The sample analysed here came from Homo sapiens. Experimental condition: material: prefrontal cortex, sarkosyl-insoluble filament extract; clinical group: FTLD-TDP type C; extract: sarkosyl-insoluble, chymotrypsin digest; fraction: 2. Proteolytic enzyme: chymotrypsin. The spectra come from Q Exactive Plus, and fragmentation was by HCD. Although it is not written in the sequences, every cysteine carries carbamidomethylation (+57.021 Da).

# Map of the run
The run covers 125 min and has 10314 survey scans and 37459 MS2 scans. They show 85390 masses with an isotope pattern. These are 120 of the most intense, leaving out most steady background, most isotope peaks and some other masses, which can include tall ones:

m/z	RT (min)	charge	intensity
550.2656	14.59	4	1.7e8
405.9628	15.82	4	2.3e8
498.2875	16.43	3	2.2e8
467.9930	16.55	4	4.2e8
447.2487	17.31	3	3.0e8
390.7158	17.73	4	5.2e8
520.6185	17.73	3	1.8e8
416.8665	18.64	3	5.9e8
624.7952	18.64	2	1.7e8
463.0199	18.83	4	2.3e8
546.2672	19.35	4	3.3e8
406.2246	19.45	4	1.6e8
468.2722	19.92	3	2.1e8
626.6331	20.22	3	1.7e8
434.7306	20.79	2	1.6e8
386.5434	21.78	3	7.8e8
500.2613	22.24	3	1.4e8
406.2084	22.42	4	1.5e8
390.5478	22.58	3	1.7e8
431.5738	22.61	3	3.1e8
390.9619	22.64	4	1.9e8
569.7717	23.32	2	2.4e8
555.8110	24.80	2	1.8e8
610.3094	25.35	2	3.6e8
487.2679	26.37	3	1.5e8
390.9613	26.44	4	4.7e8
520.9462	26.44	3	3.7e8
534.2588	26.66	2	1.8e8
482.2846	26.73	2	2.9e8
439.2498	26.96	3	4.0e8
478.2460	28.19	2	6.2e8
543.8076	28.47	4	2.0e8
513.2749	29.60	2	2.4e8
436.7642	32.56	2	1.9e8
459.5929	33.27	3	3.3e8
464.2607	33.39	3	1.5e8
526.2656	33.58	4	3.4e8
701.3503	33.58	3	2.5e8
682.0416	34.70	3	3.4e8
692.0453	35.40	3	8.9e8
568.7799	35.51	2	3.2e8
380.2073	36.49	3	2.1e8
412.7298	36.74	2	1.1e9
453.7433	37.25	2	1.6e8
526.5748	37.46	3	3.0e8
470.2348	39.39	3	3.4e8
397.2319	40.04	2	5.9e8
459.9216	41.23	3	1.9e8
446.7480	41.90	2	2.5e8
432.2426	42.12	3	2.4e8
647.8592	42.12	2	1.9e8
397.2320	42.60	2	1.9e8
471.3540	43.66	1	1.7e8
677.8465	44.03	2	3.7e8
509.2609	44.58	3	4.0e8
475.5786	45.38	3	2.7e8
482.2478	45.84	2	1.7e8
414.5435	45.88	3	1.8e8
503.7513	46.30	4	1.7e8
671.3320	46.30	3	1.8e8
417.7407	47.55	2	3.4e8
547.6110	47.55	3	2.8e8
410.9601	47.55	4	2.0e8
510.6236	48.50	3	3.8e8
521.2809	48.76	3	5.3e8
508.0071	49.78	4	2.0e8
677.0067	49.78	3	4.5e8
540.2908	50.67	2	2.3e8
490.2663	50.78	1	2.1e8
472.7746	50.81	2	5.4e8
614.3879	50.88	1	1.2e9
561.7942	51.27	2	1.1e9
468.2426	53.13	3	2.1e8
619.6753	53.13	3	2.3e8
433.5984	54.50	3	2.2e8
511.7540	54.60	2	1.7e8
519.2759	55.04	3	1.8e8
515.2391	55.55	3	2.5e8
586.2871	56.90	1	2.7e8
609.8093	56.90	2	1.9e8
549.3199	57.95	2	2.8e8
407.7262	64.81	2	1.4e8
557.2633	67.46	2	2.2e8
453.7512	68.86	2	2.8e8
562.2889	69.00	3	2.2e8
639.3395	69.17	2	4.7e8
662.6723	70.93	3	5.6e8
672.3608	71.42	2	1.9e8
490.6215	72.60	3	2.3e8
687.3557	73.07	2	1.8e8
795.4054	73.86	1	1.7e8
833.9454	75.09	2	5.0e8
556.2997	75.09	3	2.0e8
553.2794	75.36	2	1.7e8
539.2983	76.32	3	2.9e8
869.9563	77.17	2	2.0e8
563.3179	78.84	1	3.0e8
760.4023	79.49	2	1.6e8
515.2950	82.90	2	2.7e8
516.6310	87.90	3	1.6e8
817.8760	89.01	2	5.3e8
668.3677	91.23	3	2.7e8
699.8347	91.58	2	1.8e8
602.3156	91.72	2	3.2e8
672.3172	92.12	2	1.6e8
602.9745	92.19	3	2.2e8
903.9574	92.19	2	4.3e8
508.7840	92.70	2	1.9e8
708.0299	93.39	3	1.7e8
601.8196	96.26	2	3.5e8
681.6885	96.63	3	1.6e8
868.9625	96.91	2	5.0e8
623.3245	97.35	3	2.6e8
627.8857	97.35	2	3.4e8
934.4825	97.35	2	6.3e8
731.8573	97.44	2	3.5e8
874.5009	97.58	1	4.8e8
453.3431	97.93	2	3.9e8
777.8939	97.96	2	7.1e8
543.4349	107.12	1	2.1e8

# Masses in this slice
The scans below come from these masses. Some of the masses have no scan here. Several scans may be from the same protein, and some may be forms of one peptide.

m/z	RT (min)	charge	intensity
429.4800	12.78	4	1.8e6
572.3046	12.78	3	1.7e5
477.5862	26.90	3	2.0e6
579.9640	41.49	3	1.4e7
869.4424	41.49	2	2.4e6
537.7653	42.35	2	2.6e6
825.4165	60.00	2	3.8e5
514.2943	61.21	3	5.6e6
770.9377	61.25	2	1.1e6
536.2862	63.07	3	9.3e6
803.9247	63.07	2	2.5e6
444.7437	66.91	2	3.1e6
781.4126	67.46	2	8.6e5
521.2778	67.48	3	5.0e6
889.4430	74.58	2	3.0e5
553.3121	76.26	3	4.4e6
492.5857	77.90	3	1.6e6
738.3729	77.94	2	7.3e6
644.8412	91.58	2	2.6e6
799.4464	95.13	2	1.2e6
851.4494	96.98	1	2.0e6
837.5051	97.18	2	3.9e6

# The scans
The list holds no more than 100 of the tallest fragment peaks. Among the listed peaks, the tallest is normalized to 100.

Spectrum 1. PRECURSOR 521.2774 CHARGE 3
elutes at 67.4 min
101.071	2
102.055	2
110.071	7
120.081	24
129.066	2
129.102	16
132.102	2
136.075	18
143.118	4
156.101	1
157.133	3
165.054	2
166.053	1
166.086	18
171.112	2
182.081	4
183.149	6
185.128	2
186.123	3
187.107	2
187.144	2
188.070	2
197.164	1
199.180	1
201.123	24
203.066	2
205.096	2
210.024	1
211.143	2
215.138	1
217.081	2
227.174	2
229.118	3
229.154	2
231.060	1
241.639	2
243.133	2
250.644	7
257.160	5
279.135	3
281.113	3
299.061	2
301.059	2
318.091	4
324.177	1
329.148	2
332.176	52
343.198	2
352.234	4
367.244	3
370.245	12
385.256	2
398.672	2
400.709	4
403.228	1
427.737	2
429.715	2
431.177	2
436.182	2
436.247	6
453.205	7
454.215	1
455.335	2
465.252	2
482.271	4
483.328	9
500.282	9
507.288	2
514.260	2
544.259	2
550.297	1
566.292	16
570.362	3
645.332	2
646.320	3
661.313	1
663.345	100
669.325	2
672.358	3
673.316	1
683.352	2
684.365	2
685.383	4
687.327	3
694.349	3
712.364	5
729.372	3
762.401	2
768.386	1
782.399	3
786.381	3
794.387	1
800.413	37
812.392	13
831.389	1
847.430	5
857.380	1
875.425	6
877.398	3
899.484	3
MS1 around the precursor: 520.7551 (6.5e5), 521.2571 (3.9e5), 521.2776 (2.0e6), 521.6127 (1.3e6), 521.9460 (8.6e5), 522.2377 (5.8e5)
Assignment: AGKILSDDVPIRDY
Confidence: secure, 99%
From: UV excision repair protein RAD23 homolog A (RAD23A, P54725)
Annotation:
- y5, 663.345
- y5²⁺, 332.176
- b8, 800.413
- int. LS, 201.123
- b3-H2O²⁺, 120.081
- imm. Y, 136.075
- y4, 566.292
- b4, 370.245
- b5, 483.328
- y3, 453.205
- int. PI-CO, 183.149
- b3, 257.160
- b7, 685.383
- int. SDD, 318.091
- b8²⁺, 400.709
- int. PIRD, 482.271
- y1, 182.081
- b4-H2O, 352.234
- b8-H2O, 782.399
- y5-NH3, 646.320
- b9, 899.484
- int. PIR, 367.244
- b6, 570.362
- int. GK, 186.123
- y3-NH3, 436.182
- b2, 129.066
- a2, 101.071
- int. SD, 203.066
- int. LSDD, 431.177
- a5, 455.335
- int. PI, 211.143
- y5-H2O, 645.332
- b7²⁺, 343.198
- int. IL, 227.174
- int. IL-CO, 199.180
- int. DD, 231.060

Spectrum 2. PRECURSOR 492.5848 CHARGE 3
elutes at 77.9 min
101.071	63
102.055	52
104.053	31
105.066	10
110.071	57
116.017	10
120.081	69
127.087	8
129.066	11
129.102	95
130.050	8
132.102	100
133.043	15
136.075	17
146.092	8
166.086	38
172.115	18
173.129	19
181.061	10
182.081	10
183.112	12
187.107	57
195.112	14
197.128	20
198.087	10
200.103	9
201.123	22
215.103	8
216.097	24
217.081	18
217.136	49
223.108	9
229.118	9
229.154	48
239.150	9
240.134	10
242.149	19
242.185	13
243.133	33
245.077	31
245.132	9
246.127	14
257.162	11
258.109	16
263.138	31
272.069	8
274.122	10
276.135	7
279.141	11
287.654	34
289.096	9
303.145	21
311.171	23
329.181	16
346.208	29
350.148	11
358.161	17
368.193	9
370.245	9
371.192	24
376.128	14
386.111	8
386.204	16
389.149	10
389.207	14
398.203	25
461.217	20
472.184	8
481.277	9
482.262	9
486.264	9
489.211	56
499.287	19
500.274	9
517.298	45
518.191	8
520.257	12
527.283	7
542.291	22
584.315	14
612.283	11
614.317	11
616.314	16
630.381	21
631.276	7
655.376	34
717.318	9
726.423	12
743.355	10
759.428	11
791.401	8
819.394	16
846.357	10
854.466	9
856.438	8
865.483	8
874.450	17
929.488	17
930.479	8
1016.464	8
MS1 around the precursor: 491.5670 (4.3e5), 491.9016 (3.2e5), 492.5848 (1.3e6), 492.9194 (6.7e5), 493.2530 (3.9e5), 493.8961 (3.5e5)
Assignment: ISQCIDEIKQEL
Confidence: secure, 99%
From: AP-3 complex subunit delta-1 (AP3D1, O14617)
Annotation:
- y1, 132.102
- imm. Q, 101.071
- b4, 489.211
- imm. E, 102.055
- y4, 517.298
- y2-H2O, 243.133
- y3-H2O, 371.192
- b3-H2O, 311.171
- b2, 201.123
- y5, 630.381
- a4, 461.217
- a2, 173.129
- y4-H2O, 499.287
- y7, 874.450
- int. IDE, 358.161
- int. KQE, 386.204
- b3, 329.181
- imm. C(cam), 133.043
- int. SQC, 376.128
- b2-H2O, 183.112
- y6, 759.428
- int. CID, 389.149
- b6, 717.318
- y4-NH3, 500.274
- int. KQE-H2O, 368.193
- int. IKQ, 370.245
- int. CIDE, 518.191
- b4-NH3, 472.184
- y7-H2O, 856.438

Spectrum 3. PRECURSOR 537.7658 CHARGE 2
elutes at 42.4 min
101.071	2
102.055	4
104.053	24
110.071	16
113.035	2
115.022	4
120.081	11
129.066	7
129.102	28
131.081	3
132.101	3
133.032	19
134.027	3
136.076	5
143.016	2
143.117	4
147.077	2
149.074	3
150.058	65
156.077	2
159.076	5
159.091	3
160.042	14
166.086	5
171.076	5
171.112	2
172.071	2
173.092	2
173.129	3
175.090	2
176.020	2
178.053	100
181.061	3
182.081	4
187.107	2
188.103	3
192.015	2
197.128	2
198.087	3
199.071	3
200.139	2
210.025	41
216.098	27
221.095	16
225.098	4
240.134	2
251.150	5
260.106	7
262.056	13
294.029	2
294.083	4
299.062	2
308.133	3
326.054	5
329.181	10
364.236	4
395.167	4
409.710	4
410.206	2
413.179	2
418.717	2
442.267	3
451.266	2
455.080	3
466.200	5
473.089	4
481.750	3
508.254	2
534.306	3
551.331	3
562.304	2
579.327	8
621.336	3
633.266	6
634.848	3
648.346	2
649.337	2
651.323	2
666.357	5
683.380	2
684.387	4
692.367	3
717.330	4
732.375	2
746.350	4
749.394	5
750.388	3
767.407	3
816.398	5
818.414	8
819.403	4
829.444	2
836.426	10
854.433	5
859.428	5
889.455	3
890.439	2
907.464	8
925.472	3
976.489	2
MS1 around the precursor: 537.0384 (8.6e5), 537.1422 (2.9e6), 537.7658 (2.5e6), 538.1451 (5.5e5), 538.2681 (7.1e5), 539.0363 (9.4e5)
Assignment: TNLIHSTSAM
Confidence: secure, 99%
From: AP-3 complex subunit delta-1 (AP3D1, O14617)
Annotation:
- y1, 150.058
- b2, 216.098
- imm. M, 104.053
- y2, 221.095
- imm. H, 110.071
- b3, 329.181
- b8-H2O, 836.426
- b5, 579.327
- b9-H2O, 907.464
- y6, 633.266
- b8, 854.433
- b6, 666.357
- b7-H2O, 749.394
- y8, 859.428
- int. LIH, 364.236
- y7, 746.350
- a5, 551.331
- b2-NH3, 199.071
- a2, 188.103
- b9, 925.472
- b4, 442.267
- b7, 767.407
- b2-H2O, 198.087
- b5-NH3, 562.304
- b6-H2O, 648.346
- int. HSTS, 413.179
- int. LIHS, 451.266
- b8-H2O²⁺, 418.717
- b6-NH3, 649.337

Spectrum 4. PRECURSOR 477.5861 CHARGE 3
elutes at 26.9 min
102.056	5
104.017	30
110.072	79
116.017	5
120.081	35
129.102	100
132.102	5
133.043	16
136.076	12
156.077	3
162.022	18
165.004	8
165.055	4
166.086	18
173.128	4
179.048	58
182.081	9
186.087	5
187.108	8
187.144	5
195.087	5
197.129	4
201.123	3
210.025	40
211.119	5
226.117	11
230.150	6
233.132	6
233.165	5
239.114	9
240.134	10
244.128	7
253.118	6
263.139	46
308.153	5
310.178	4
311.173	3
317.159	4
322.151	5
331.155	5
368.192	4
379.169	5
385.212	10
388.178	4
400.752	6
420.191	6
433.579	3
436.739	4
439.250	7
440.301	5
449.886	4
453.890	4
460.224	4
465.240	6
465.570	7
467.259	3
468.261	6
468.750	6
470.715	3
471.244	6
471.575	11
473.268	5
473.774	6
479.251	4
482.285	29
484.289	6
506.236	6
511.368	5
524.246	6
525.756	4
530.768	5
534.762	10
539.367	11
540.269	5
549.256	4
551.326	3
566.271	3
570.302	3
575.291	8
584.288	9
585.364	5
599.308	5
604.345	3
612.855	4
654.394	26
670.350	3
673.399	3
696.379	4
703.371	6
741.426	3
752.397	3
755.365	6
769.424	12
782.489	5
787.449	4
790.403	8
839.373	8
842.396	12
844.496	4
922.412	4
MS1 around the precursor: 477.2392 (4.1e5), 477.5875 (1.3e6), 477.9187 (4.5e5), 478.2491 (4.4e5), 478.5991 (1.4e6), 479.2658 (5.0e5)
Assignment: KQDNIAVKANAVC
Confidence: uncertain, 60%
From: AP-3 complex subunit delta-1 (AP3D1, O14617), if the peptide is right
Annotation:
- y1, 179.048
- b2-H2O²⁺, 120.081
- imm. C(cam), 133.043
- b7, 769.424
- p-H2O³⁺, 471.575
- b7²⁺, 385.212
- b2-NH3, 240.134
- b5, 599.308
- y9²⁺, 473.268
- b7-NH3, 752.397
- a7, 741.426
- b6, 670.350

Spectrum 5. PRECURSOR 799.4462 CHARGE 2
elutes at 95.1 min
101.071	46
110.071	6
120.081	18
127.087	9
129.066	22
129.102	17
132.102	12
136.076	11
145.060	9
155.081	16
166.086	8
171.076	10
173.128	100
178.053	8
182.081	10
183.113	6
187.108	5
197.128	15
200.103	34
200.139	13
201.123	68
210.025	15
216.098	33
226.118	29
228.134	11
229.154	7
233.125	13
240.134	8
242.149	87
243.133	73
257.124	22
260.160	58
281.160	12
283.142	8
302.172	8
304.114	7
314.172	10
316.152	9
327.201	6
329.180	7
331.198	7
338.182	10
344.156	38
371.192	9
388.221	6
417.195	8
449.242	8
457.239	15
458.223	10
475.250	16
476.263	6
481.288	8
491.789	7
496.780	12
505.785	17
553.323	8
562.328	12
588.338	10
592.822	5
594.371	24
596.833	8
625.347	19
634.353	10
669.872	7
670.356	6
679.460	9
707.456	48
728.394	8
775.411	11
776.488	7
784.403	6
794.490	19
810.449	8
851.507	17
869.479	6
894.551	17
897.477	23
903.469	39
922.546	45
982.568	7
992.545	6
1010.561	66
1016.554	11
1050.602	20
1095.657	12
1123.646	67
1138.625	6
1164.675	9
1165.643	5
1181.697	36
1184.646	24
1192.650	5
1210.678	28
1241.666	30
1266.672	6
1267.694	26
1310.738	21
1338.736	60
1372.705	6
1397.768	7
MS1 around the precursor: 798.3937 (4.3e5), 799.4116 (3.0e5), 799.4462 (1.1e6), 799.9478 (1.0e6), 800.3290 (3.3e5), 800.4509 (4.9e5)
Assignment: TVTDPRNLLLSGAQL
Confidence: secure, 99%
From: Sideroflexin-3 (SFXN3, Q9BWM7)
Annotation:
- a2, 173.128
- y2-H2O, 242.149
- y2-NH3, 243.133
- b2, 201.123
- b10, 1123.646
- b9, 1010.561
- b13, 1338.736
- y2, 260.160
- int. PRNLLL, 707.456
- imm. Q, 101.071
- int. SGAQ, 344.156
- y11, 1181.697
- int. AQ, 200.103
- int. SGA, 216.098
- b11, 1210.678
- b12, 1267.694
- int. PRNLL, 594.371
- b8, 897.477
- int. GAQ, 257.124
- int. GA, 129.066
- a13, 1310.738
- b12-H2O²⁺, 625.347
- b9²⁺, 505.785
- y5, 475.250
- y5-H2O, 457.239
- int. NL-CO, 200.139
- b10²⁺, 562.328
- y1, 132.102
- a10, 1095.657
- b9-H2O²⁺, 496.780
- int. NL, 228.134
- y5-NH3, 458.223
- y6, 588.338
- y3-NH3, 314.172
- b12²⁺, 634.353
- y4-NH3, 371.192
- int. SG, 145.060
- y11-NH3, 1164.675
- int. VTD, 316.152
- int. PRNL, 481.288
- b11-H2O²⁺, 596.833
- b10-H2O²⁺, 553.323
- b3, 302.172
- b8²⁺, 449.242
- b4, 417.195
- a9, 982.568
- int. LSGA, 329.180
- y13, 1397.768
- b13²⁺, 669.872
- y3, 331.198
- a8, 869.479
- b6, 670.356
- y4, 388.221
- b2-H2O, 183.113
- b9-H2O, 992.545

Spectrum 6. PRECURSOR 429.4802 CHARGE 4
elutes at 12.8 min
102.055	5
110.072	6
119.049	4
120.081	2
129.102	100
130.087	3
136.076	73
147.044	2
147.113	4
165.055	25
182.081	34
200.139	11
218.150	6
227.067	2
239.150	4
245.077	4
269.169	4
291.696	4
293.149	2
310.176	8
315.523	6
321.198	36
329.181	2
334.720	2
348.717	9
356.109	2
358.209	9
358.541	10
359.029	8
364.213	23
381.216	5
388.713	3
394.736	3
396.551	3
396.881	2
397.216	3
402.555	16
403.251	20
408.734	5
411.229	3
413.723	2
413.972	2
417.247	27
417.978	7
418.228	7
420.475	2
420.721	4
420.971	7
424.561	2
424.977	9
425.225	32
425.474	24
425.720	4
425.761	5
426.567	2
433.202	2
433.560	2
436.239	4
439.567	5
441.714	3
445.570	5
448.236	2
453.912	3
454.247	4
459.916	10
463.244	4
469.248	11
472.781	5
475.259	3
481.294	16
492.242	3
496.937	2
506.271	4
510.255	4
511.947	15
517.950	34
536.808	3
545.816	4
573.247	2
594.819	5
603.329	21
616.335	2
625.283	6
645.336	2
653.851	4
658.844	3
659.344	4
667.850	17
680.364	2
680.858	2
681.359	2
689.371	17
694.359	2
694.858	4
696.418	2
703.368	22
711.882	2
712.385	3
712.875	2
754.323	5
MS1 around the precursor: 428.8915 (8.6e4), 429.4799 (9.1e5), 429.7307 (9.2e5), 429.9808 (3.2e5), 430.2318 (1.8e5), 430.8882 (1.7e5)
Assignment: VRGIRNHKEDEAKY
Confidence: secure, 99%
From: AP-3 complex subunit delta-1 (AP3D1, O14617)
Annotation:
- imm. Y, 136.076
- b8³⁺, 321.198
- y1, 182.081
- p-NH3⁴⁺, 425.225
- b7²⁺, 417.247
- p-NH3⁴⁺ isotope, 425.474
- b9³⁺, 364.213
- b12²⁺, 703.368
- b10²⁺, 603.329
- b11²⁺, 667.850
- b8²⁺, 481.294
- b10³⁺, 402.555
- b13³⁺, 511.947
- int. AK, 200.139
- b12³⁺, 469.248
- b6²⁺, 348.717
- p-H2O⁴⁺, 424.977
- y2, 310.176
- y5, 625.283
- imm. H, 110.072
- b7-NH3²⁺, 408.734
- b11³⁺, 445.570
- imm. E, 102.055
- b10-NH3²⁺, 594.819
- b8-NH3²⁺, 472.781
- y3, 381.216
- y6, 754.323
- b5²⁺, 291.696
- b2-NH3, 239.150
- b11-NH3²⁺, 659.344
- y4, 510.255
- b12-NH3²⁺, 694.858
- int. ED, 245.077
- b9²⁺, 545.816
- y7²⁺, 441.714
- y4-H2O, 492.242
- b9-H2O²⁺, 536.808
- b11-H2O²⁺, 658.844
- int. EAK, 329.181
- int. ED-H2O, 227.067
- y7-NH3²⁺, 433.202
- y2-NH3, 293.149
- b2-NH3²⁺, 120.081
- b12-H2O²⁺, 694.359

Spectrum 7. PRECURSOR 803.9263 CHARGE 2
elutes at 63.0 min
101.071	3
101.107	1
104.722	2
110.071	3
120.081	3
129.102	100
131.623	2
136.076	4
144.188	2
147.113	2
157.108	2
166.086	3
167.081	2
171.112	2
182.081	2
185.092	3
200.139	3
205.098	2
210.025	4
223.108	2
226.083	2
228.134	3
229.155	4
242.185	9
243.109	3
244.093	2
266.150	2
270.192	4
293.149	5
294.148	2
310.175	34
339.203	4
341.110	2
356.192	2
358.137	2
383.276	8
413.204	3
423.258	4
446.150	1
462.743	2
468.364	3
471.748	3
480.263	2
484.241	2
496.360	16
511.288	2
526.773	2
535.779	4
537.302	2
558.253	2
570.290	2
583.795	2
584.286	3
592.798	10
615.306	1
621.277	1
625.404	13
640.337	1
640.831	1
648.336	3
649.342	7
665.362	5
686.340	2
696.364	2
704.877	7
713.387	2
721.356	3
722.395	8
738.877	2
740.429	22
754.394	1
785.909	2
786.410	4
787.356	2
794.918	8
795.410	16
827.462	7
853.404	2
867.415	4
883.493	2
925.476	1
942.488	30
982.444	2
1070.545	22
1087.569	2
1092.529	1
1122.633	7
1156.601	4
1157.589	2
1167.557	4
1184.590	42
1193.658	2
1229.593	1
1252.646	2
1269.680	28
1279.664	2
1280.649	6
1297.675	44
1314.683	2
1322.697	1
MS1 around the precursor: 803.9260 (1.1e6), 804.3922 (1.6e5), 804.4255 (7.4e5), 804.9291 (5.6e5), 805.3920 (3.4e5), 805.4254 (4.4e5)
Assignment: RILIEDSDQNLKY
Confidence: secure, 99%
From: AP-3 complex subunit delta-1 (AP3D1, O14617)
Annotation:
- b11, 1297.675
- b10, 1184.590
- y2, 310.175
- b8, 942.488
- a11, 1269.680
- b9, 1070.545
- b6, 740.429
- b4, 496.360
- p-NH3²⁺, 795.410
- b5, 625.404
- b10²⁺, 592.798
- int. LK, 242.185
- b3, 383.276
- p-H2O²⁺, 794.918
- b7, 827.462
- b11²⁺, 649.342
- b12-NH3²⁺, 704.877
- b11-NH3, 1280.649
- y5, 665.362
- y2-NH3, 293.149
- a10, 1156.601
- b9²⁺, 535.779
- imm. Y, 136.076
- y3, 423.258
- b10-NH3, 1167.557
- b2, 270.192
- y7, 867.415
- y5-NH3, 648.336
- imm. Q, 101.071
- b8²⁺, 471.748
- int. NL, 228.134
- b10-NH3²⁺, 584.286
- int. QN, 243.109
- int. NL-CO, 200.139
- a4, 468.364
- int. DQ, 244.093
- b9-H2O²⁺, 526.773
- b12²⁺, 713.387
- int. DQN, 358.137
- b10-H2O²⁺, 583.795
- y4, 537.302
- y8, 982.444
- b8-H2O²⁺, 462.743
- b11-H2O, 1279.664
- int. QNL, 356.192
- y1, 182.081
- b11-NH3²⁺, 640.831
- b11-H2O²⁺, 640.337
- imm. K, 101.107
- int. DSDQ, 446.150

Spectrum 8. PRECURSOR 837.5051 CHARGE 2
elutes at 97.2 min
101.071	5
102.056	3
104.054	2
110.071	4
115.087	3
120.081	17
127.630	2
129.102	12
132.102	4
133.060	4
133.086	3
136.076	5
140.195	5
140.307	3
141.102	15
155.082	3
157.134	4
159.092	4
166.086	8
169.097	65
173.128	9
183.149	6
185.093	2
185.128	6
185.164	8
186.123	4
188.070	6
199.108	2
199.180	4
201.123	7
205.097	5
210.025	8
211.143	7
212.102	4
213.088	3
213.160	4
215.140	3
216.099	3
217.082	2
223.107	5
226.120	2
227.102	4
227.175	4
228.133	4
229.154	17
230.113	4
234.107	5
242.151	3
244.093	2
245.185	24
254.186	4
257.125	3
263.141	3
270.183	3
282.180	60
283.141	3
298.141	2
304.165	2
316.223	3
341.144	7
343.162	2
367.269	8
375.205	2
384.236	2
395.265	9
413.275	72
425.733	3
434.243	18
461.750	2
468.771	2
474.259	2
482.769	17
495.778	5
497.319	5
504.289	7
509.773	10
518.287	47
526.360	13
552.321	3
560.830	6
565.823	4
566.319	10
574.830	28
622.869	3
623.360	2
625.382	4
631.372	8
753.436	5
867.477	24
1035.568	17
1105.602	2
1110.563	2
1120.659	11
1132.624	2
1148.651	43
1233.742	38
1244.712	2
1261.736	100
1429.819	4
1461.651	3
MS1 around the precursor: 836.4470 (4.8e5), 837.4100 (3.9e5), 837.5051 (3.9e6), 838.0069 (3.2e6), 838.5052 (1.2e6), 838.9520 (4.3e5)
Assignment: RQVIQQNPALLPALL
Confidence: secure, 99%
From: UV excision repair protein RAD23 homolog A (RAD23A, P54725)
Annotation:
- b11, 1261.736
- y4, 413.275
- int. PA, 169.097
- int. PAL, 282.180
- b9²⁺, 518.287
- b10, 1148.651
- a11, 1233.742
- b10²⁺, 574.830
- y2, 245.185
- b7, 867.477
- b7²⁺, 434.243
- b8²⁺, 482.769
- b9, 1035.568
- int. PA-CO, 141.102
- y5, 526.360
- a10, 1120.659
- b9-NH3²⁺, 509.773
- b10-NH3²⁺, 566.319
- y4-H2O, 395.265
- int. VI-CO, 185.164
- b11²⁺, 631.372
- int. LP, 211.143
- int. AL, 185.128
- int. LP-CO, 183.149
- b6, 753.436
- imm. Q, 101.071
- b4, 497.319
- y2-H2O, 227.175
- b13, 1429.819
- b5, 625.382
- int. QV, 228.133
- int. VI, 213.160
- int. NP, 212.102
- int. AL-CO, 157.134
- b10-H2O²⁺, 565.823
- y1, 132.102
- y3, 316.223
- int. IQ, 242.151
- int. NPA, 283.141
- int. QQ, 257.125
- b7-NH3²⁺, 425.733
- b11-NH3, 1244.712
- b3, 384.236
- b8-NH3²⁺, 474.259

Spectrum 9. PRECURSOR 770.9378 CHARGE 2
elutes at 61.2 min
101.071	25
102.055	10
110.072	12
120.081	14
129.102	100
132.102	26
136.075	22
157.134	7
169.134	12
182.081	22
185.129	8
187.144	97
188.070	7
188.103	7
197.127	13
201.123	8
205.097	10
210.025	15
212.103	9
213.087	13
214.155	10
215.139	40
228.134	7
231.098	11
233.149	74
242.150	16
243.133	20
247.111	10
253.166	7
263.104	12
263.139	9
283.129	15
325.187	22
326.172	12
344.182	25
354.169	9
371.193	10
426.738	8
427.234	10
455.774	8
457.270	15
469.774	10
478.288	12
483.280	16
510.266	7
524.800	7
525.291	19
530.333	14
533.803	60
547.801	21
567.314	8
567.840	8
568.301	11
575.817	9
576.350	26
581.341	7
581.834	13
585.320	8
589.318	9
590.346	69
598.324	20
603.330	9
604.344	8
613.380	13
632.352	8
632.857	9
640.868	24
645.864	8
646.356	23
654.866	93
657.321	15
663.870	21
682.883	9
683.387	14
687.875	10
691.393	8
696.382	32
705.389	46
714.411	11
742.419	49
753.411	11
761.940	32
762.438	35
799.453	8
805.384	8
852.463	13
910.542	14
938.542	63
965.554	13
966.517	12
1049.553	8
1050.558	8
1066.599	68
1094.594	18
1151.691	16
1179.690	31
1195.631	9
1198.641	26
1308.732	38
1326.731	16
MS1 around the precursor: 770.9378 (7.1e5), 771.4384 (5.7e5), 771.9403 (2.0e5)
Assignment: TLKNREPVQLETL
Confidence: secure, 99%
From: Small nuclear ribonucleoprotein Sm D1 (SNRPD1, P62314)
Annotation:
- a2, 187.144
- b11²⁺, 654.866
- y2, 233.149
- b10²⁺, 590.346
- b9, 1066.599
- b8, 938.542
- b9²⁺, 533.803
- b6, 742.419
- b12²⁺, 705.389
- b2, 215.139
- b11, 1308.732
- b12-H2O²⁺, 696.382
- b10, 1179.690
- y1, 132.102
- y10, 1198.641
- imm. Q, 101.071
- y3-H2O, 344.182
- b11-NH3²⁺, 646.356
- int. PVQ, 325.187
- y11²⁺, 663.870
- int. LE, 243.133
- b9-NH3²⁺, 525.291
- int. QL, 242.150
- y11, 1326.731
- a10, 1151.691
- a8, 910.542
- b2-H2O, 197.127
- b5, 613.380
- int. ET-H2O, 213.087
- b10-NH3²⁺, 581.834
- int. EPV, 326.172
- int. ET, 231.098
- b8²⁺, 469.774
- int. QL-CO, 214.155
- imm. E, 102.055
- int. QLE, 371.193
- y5, 603.330
- int. PVQLE, 567.314
- y7, 799.453
- b11-H2O²⁺, 645.864
- y5-H2O, 585.320
- b10-H2O²⁺, 581.341
- int. VQ, 228.134
- b9-H2O²⁺, 524.800

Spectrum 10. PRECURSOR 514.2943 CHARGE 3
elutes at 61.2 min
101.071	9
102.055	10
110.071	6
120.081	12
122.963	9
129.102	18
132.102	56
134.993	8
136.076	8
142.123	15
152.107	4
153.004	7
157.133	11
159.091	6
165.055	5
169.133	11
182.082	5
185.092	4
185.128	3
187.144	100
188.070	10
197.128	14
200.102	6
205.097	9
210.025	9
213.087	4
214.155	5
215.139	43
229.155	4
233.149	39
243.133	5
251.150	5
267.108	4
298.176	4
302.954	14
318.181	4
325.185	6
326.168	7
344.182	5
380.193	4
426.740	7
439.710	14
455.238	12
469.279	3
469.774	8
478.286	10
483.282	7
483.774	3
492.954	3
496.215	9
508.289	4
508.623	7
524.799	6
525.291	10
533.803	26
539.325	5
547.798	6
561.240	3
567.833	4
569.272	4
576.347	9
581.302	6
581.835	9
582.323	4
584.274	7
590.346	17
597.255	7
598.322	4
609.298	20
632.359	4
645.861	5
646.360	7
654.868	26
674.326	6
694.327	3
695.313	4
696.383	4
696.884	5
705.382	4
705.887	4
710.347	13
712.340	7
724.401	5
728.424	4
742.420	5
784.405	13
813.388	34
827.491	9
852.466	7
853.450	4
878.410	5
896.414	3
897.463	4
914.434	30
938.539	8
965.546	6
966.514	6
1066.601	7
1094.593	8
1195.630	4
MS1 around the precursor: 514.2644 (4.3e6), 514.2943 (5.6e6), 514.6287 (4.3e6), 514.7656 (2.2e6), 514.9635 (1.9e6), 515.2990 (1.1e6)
The same neutral mass as scan 9, at another charge and at about the same time. Recurring here: scan 9's b8, b8²⁺, b9, b9²⁺, b10²⁺, b11²⁺, y1 and y2.
Assignment: TLKNREPVQLETL
Confidence: secure, 99%
From: Small nuclear ribonucleoprotein Sm D1 (SNRPD1, P62314)
Annotation:
- a2, 187.144
- y1, 132.102
- b2, 215.139
- y2, 233.149
- b11²⁺, 654.868
- b9²⁺, 533.803
- b10²⁺, 590.346
- b2-H2O, 197.128
- b9-NH3²⁺, 525.291
- imm. E, 102.055
- imm. Q, 101.071
- b10-NH3²⁺, 581.835
- b8, 938.539
- b8²⁺, 469.774
- b9, 1066.601
- b11-NH3²⁺, 646.360
- int. EPV, 326.168
- p-NH3³⁺, 508.623
- int. PVQ, 325.185
- b9-H2O²⁺, 524.799
- b6, 742.420
- int. LE, 243.133
- b12-NH3²⁺, 696.884
- b11-H2O²⁺, 645.861
- y3-H2O, 344.182
- p-H2O³⁺, 508.289
- b12-H2O²⁺, 696.383

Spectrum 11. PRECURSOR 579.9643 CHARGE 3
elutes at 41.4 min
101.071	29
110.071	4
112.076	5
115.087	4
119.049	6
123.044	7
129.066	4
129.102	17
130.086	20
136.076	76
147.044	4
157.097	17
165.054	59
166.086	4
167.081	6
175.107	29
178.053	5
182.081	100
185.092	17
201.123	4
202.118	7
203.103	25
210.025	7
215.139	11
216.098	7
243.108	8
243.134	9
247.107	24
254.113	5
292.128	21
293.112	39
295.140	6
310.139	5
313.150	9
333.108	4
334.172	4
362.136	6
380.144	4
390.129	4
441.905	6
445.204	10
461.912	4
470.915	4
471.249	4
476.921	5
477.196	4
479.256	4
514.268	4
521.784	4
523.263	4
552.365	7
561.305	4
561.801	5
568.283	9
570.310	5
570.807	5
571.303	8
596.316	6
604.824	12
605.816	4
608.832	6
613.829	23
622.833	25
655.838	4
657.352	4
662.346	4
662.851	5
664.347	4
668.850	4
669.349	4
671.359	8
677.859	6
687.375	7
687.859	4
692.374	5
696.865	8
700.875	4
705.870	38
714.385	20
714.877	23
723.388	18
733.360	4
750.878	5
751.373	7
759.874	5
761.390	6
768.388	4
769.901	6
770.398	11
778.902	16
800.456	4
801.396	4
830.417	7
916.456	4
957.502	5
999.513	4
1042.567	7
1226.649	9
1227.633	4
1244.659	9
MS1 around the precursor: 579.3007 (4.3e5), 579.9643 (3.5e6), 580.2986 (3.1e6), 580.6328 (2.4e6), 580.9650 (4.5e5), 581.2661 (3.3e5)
Assignment: TTNQIRKDLSSPSQY
Confidence: secure, 99%
From: AP-3 complex subunit delta-1 (AP3D1, O14617)
Annotation:
- y1, 182.081
- imm. Y, 136.076
- y2-NH3, 293.112
- b13-H2O²⁺, 705.870
- imm. Q, 101.071
- a2, 175.107
- b11²⁺, 622.833
- b2, 203.103
- b13²⁺, 714.877
- b11-H2O²⁺, 613.829
- y2-H2O, 292.128
- b6, 714.385
- b2-H2O, 185.092
- b14²⁺, 778.902
- b14-NH3²⁺, 770.398
- b4, 445.204
- int. PSQ, 313.150
- b11-H2O, 1226.649
- b11, 1244.659
- int. NQ, 243.108
- b12²⁺, 671.359
- int. TN, 216.098
- b14-H2O²⁺, 769.901
- int. PSQ-H2O, 295.140
- b10-NH3²⁺, 570.807
- b8, 957.502
- b12-NH3²⁺, 662.851
- y2, 310.139
- y13-NH3²⁺, 759.874
- b10-H2O²⁺, 570.310
- y4-NH3, 477.196
- y3-NH3, 380.144
- int. LS, 201.123
- b8²⁺, 479.256
- b11-NH3, 1227.633
- y13²⁺, 768.388

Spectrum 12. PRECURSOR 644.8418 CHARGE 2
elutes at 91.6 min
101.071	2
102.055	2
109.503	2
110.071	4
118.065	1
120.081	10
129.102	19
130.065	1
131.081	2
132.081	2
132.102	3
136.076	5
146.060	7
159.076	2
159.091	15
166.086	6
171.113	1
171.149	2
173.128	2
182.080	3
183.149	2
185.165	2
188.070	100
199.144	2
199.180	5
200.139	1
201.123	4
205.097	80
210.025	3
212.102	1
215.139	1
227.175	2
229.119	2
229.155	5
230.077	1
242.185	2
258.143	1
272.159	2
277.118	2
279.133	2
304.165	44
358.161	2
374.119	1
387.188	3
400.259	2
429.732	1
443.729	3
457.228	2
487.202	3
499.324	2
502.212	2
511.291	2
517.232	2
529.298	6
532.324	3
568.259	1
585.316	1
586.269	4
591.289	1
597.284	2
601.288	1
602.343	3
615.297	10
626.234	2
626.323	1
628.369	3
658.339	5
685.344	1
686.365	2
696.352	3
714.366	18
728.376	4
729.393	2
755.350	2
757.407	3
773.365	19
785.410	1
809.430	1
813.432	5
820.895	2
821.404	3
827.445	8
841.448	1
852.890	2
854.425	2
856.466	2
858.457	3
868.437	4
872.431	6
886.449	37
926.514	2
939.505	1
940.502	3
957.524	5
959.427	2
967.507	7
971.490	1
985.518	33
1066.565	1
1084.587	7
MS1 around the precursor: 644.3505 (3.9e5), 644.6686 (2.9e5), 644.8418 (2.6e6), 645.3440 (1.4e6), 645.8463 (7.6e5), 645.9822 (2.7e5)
Assignment: SAIKEEDLVVW
Confidence: secure, 99%
From: 3'(2'),5'-bisphosphate nucleotidase 1 (BPNT1, O95861)
Annotation:
- y1, 205.097
- y2, 304.165
- b8, 886.449
- b9, 985.518
- b7, 773.365
- imm. W, 159.091
- b10, 1084.587
- b9-H2O, 967.507
- b5, 529.298
- a9, 957.524
- b6, 658.339
- b8-H2O, 868.437
- int. DL-CO, 201.123
- int. EEDL, 487.202
- b8²⁺, 443.729
- b7²⁺, 387.188
- a8, 858.457
- b7-H2O, 755.350
- int. KEED, 502.212
- b2, 159.076
- b3, 272.159
- b5-H2O, 511.291
- int. IK, 242.185
- int. VV-CO, 171.149
- int. DL, 229.119
- int. VV, 199.144
- a2, 131.081
- b4, 400.259
- int. EDLV, 457.228
- imm. E, 102.055
- int. EDL, 358.161
- int. EED, 374.119
- int. KE, 258.143

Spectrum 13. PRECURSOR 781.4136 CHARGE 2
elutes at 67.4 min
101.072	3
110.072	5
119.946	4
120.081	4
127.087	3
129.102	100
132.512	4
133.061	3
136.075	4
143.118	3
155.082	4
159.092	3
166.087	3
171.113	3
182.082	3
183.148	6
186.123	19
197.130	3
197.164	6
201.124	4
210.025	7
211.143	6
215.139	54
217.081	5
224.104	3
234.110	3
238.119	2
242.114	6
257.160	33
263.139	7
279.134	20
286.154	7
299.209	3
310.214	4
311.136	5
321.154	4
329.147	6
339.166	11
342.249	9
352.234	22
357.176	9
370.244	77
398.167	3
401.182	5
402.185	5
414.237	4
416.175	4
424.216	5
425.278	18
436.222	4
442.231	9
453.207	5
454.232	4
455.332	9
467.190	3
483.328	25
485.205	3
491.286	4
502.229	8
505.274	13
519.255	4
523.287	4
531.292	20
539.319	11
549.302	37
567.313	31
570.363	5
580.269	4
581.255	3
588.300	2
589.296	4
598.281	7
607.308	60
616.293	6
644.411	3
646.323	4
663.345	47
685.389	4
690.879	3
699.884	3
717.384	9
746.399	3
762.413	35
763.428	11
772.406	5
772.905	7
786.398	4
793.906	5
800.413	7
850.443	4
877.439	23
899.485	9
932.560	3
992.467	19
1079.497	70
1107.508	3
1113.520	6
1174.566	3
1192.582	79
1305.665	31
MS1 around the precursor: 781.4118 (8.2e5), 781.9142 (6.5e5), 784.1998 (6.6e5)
Same neutral mass as scan 1, in a different charge state and at about the same time. The peaks in common include scan 1's b5, b6, b7, b8, b9, y1, y3 and y5.
Assignment: AGKILSDDVPIRDY
Confidence: secure, 99%
From: UV excision repair protein RAD23 homolog A (RAD23A, P54725)
Annotation:
- y10, 1192.582
- b4, 370.244
- y9, 1079.497
- y5, 663.345
- y6, 762.413
- b3, 257.160
- y11, 1305.665
- b5, 483.328
- y7, 877.439
- b4-H2O, 352.234
- int. GK, 186.123
- y8, 992.467
- y12²⁺, 717.384
- a5, 455.332
- b9, 899.485
- a4, 342.249
- b8, 800.413
- p-NH3²⁺, 772.905
- int. PI, 211.143
- int. PI-CO, 183.148
- y3, 453.207
- b6, 570.363
- p-H2O²⁺, 772.406
- imm. Y, 136.075
- y5-NH3, 646.323
- int. LS, 201.124
- b7, 685.389
- int. VPI, 310.214
- a2, 101.072
- int. VP, 197.130
- y1, 182.082
- y10-H2O, 1174.566
- int. GKI, 299.209
- b13²⁺, 690.879

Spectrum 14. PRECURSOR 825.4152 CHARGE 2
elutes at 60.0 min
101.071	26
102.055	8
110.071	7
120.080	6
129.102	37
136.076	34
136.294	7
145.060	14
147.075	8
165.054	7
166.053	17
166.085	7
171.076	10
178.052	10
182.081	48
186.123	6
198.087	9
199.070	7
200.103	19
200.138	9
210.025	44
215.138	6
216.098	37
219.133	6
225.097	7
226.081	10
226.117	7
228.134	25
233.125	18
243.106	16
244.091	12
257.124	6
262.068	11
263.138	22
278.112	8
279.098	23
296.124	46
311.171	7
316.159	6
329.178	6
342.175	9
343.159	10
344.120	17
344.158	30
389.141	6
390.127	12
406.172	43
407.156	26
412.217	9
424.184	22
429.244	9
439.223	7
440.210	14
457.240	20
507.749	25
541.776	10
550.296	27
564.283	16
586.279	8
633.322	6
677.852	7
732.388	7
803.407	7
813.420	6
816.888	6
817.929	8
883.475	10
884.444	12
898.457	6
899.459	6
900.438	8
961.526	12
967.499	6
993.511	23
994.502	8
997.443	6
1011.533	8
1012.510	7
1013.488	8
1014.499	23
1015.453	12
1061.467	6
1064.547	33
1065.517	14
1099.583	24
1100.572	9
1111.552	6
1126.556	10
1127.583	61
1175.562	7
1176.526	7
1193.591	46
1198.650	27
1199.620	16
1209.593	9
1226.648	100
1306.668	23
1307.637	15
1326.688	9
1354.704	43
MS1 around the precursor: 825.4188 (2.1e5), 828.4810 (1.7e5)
Assignment: SGAQLEASRNIVQNY
Confidence: secure, 99%
From: Sideroflexin-3 (SFXN3, Q9BWM7)
Annotation:
- b12, 1226.648
- b11, 1127.583
- y1, 182.081
- y10, 1193.591
- y2, 296.124
- b13, 1354.704
- y3-H2O, 406.172
- b3, 216.098
- imm. Y, 136.076
- y9, 1064.547
- b4, 344.158
- a12, 1198.650
- imm. Q, 101.071
- y3-NH3, 407.156
- int. NI, 228.134
- b10²⁺, 507.749
- a11, 1099.583
- y11, 1306.668
- b10, 1014.499
- y8, 993.511
- y2-NH3, 279.098
- y3, 424.184
- b5, 457.240
- int. AQ, 200.103
- int. QN, 243.106
- b11²⁺, 564.283
- b5-NH3, 440.210
- b2, 145.060
- int. VQN, 342.175
- int. NI-CO, 200.138
- a5, 429.244
- b3-H2O, 198.087
- imm. E, 102.055
- b9, 900.438
- b6, 586.279
- y2-H2O, 278.112
- b13²⁺, 677.852
- b5-H2O, 439.223
- y10-H2O, 1175.562
- p-NH3²⁺, 816.888
- int. GAQ, 257.124
- a4, 316.159

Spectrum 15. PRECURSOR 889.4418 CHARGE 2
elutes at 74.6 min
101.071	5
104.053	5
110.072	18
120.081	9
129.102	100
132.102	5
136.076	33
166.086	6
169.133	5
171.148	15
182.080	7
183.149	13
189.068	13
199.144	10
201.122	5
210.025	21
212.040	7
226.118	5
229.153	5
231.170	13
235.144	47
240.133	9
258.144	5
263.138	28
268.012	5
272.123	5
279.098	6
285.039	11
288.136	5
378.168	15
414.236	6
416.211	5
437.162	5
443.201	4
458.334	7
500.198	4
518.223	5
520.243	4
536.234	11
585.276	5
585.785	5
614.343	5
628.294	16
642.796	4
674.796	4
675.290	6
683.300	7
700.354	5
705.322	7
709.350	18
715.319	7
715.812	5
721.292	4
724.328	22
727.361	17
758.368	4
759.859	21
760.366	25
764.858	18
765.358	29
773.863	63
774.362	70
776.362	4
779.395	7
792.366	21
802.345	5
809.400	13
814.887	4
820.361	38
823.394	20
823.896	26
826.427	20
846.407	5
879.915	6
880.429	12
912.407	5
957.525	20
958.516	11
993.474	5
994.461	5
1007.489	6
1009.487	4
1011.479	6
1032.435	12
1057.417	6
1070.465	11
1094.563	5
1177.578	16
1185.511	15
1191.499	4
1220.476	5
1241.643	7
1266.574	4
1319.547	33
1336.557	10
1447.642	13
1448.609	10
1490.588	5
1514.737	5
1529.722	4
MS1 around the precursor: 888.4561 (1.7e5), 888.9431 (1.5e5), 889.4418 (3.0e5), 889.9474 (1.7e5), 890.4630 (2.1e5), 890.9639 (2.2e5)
Assignment: VYDSAFHPDTGEKVVL isolated at M+1
Confidence: secure, 99%
From: Sideroflexin-3 (SFXN3, Q9BWM7)
Annotation:
- b14²⁺ isotope, 774.362
- b14²⁺, 773.863
- a2, 235.144
- b7, 820.361
- b12, 1319.547
- imm. Y, 136.076
- b14-NH3²⁺, 765.358
- b2, 263.138
- b15²⁺ isotope, 823.896
- b13²⁺, 724.328
- a7, 792.366
- b15²⁺, 823.394
- y9, 957.525
- b14-H2O²⁺, 764.858
- imm. H, 110.072
- int. PDTGEK, 628.294
- b3, 378.168
- int. VV-CO, 171.148
- b13, 1447.642
- y2, 231.170
- p-NH3²⁺, 880.429
- b9, 1032.435
- b5, 536.234
- int. VV, 199.144
- imm. F, 120.081
- int. EK-H2O, 240.133
- b13-H2O²⁺, 715.319
- y11, 1241.643
- b6, 683.300
- y4, 458.334
- int. YD, 279.098
- int. GEKV, 414.236
- int. TGEK, 416.211
- int. YDSA, 437.162
- int. EK, 258.144
- y10, 1094.563
- b7-H2O, 802.345
- b13-NH3²⁺, 715.812
- b5-H2O, 518.223
- y13²⁺, 700.354
- y14, 1514.737
- y1, 132.102
- b15-NH3²⁺, 814.887
- int. SAFH, 443.201
- int. PDTGE, 500.198

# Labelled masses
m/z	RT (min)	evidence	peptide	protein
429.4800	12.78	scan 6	VRGIRNHKEDEAKY	AP3D1
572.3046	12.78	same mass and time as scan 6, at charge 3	VRGIRNHKEDEAKY	AP3D1
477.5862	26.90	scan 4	KQDNIAVKANAVC (uncertain)	AP3D1, if the peptide is right
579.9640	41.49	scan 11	TTNQIRKDLSSPSQY	AP3D1
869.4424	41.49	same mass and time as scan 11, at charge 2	TTNQIRKDLSSPSQY	AP3D1
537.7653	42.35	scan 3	TNLIHSTSAM	AP3D1
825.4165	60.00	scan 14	SGAQLEASRNIVQNY	SFXN3
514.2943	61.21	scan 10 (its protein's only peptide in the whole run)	TLKNREPVQLETL	SNRPD1 (rests on one peptide)
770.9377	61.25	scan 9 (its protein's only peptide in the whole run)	TLKNREPVQLETL	SNRPD1 (rests on one peptide)
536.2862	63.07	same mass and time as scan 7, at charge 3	RILIEDSDQNLKY	AP3D1
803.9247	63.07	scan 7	RILIEDSDQNLKY	AP3D1
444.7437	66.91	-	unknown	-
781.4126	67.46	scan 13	AGKILSDDVPIRDY	RAD23A
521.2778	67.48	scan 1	AGKILSDDVPIRDY	RAD23A
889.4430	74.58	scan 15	VYDSAFHPDTGEKVVL isolated at M+1	SFXN3
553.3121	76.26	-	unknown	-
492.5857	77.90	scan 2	ISQCIDEIKQEL	AP3D1
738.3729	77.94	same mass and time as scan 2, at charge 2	ISQCIDEIKQEL	AP3D1
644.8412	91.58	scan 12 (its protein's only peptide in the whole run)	SAIKEEDLVVW	BPNT1 (rests on one peptide)
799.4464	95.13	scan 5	TVTDPRNLLLSGAQL	SFXN3
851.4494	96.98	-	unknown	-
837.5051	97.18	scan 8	RQVIQQNPALLPALL	RAD23A

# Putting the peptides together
- Scans 1, 8 and 13: 2 peptides of UV excision repair protein RAD23 homolog A (RAD23A, P54725). These scans cover residues 51-64 and 245-259 of its 363 residues.
- Scans 2, 3, 6, 7 and 11: 5 peptides of AP-3 complex subunit delta-1 (AP3D1, O14617). These scans cover residues 22-47, 112-126, 264-273 and 309-321 of its 1153 residues. Scan 4 may belong here too.
- Scans 5, 14 and 15: 3 peptides of Sideroflexin-3 (SFXN3, Q9BWM7). These scans cover residues 29-53 and 73-88 of its 321 residues.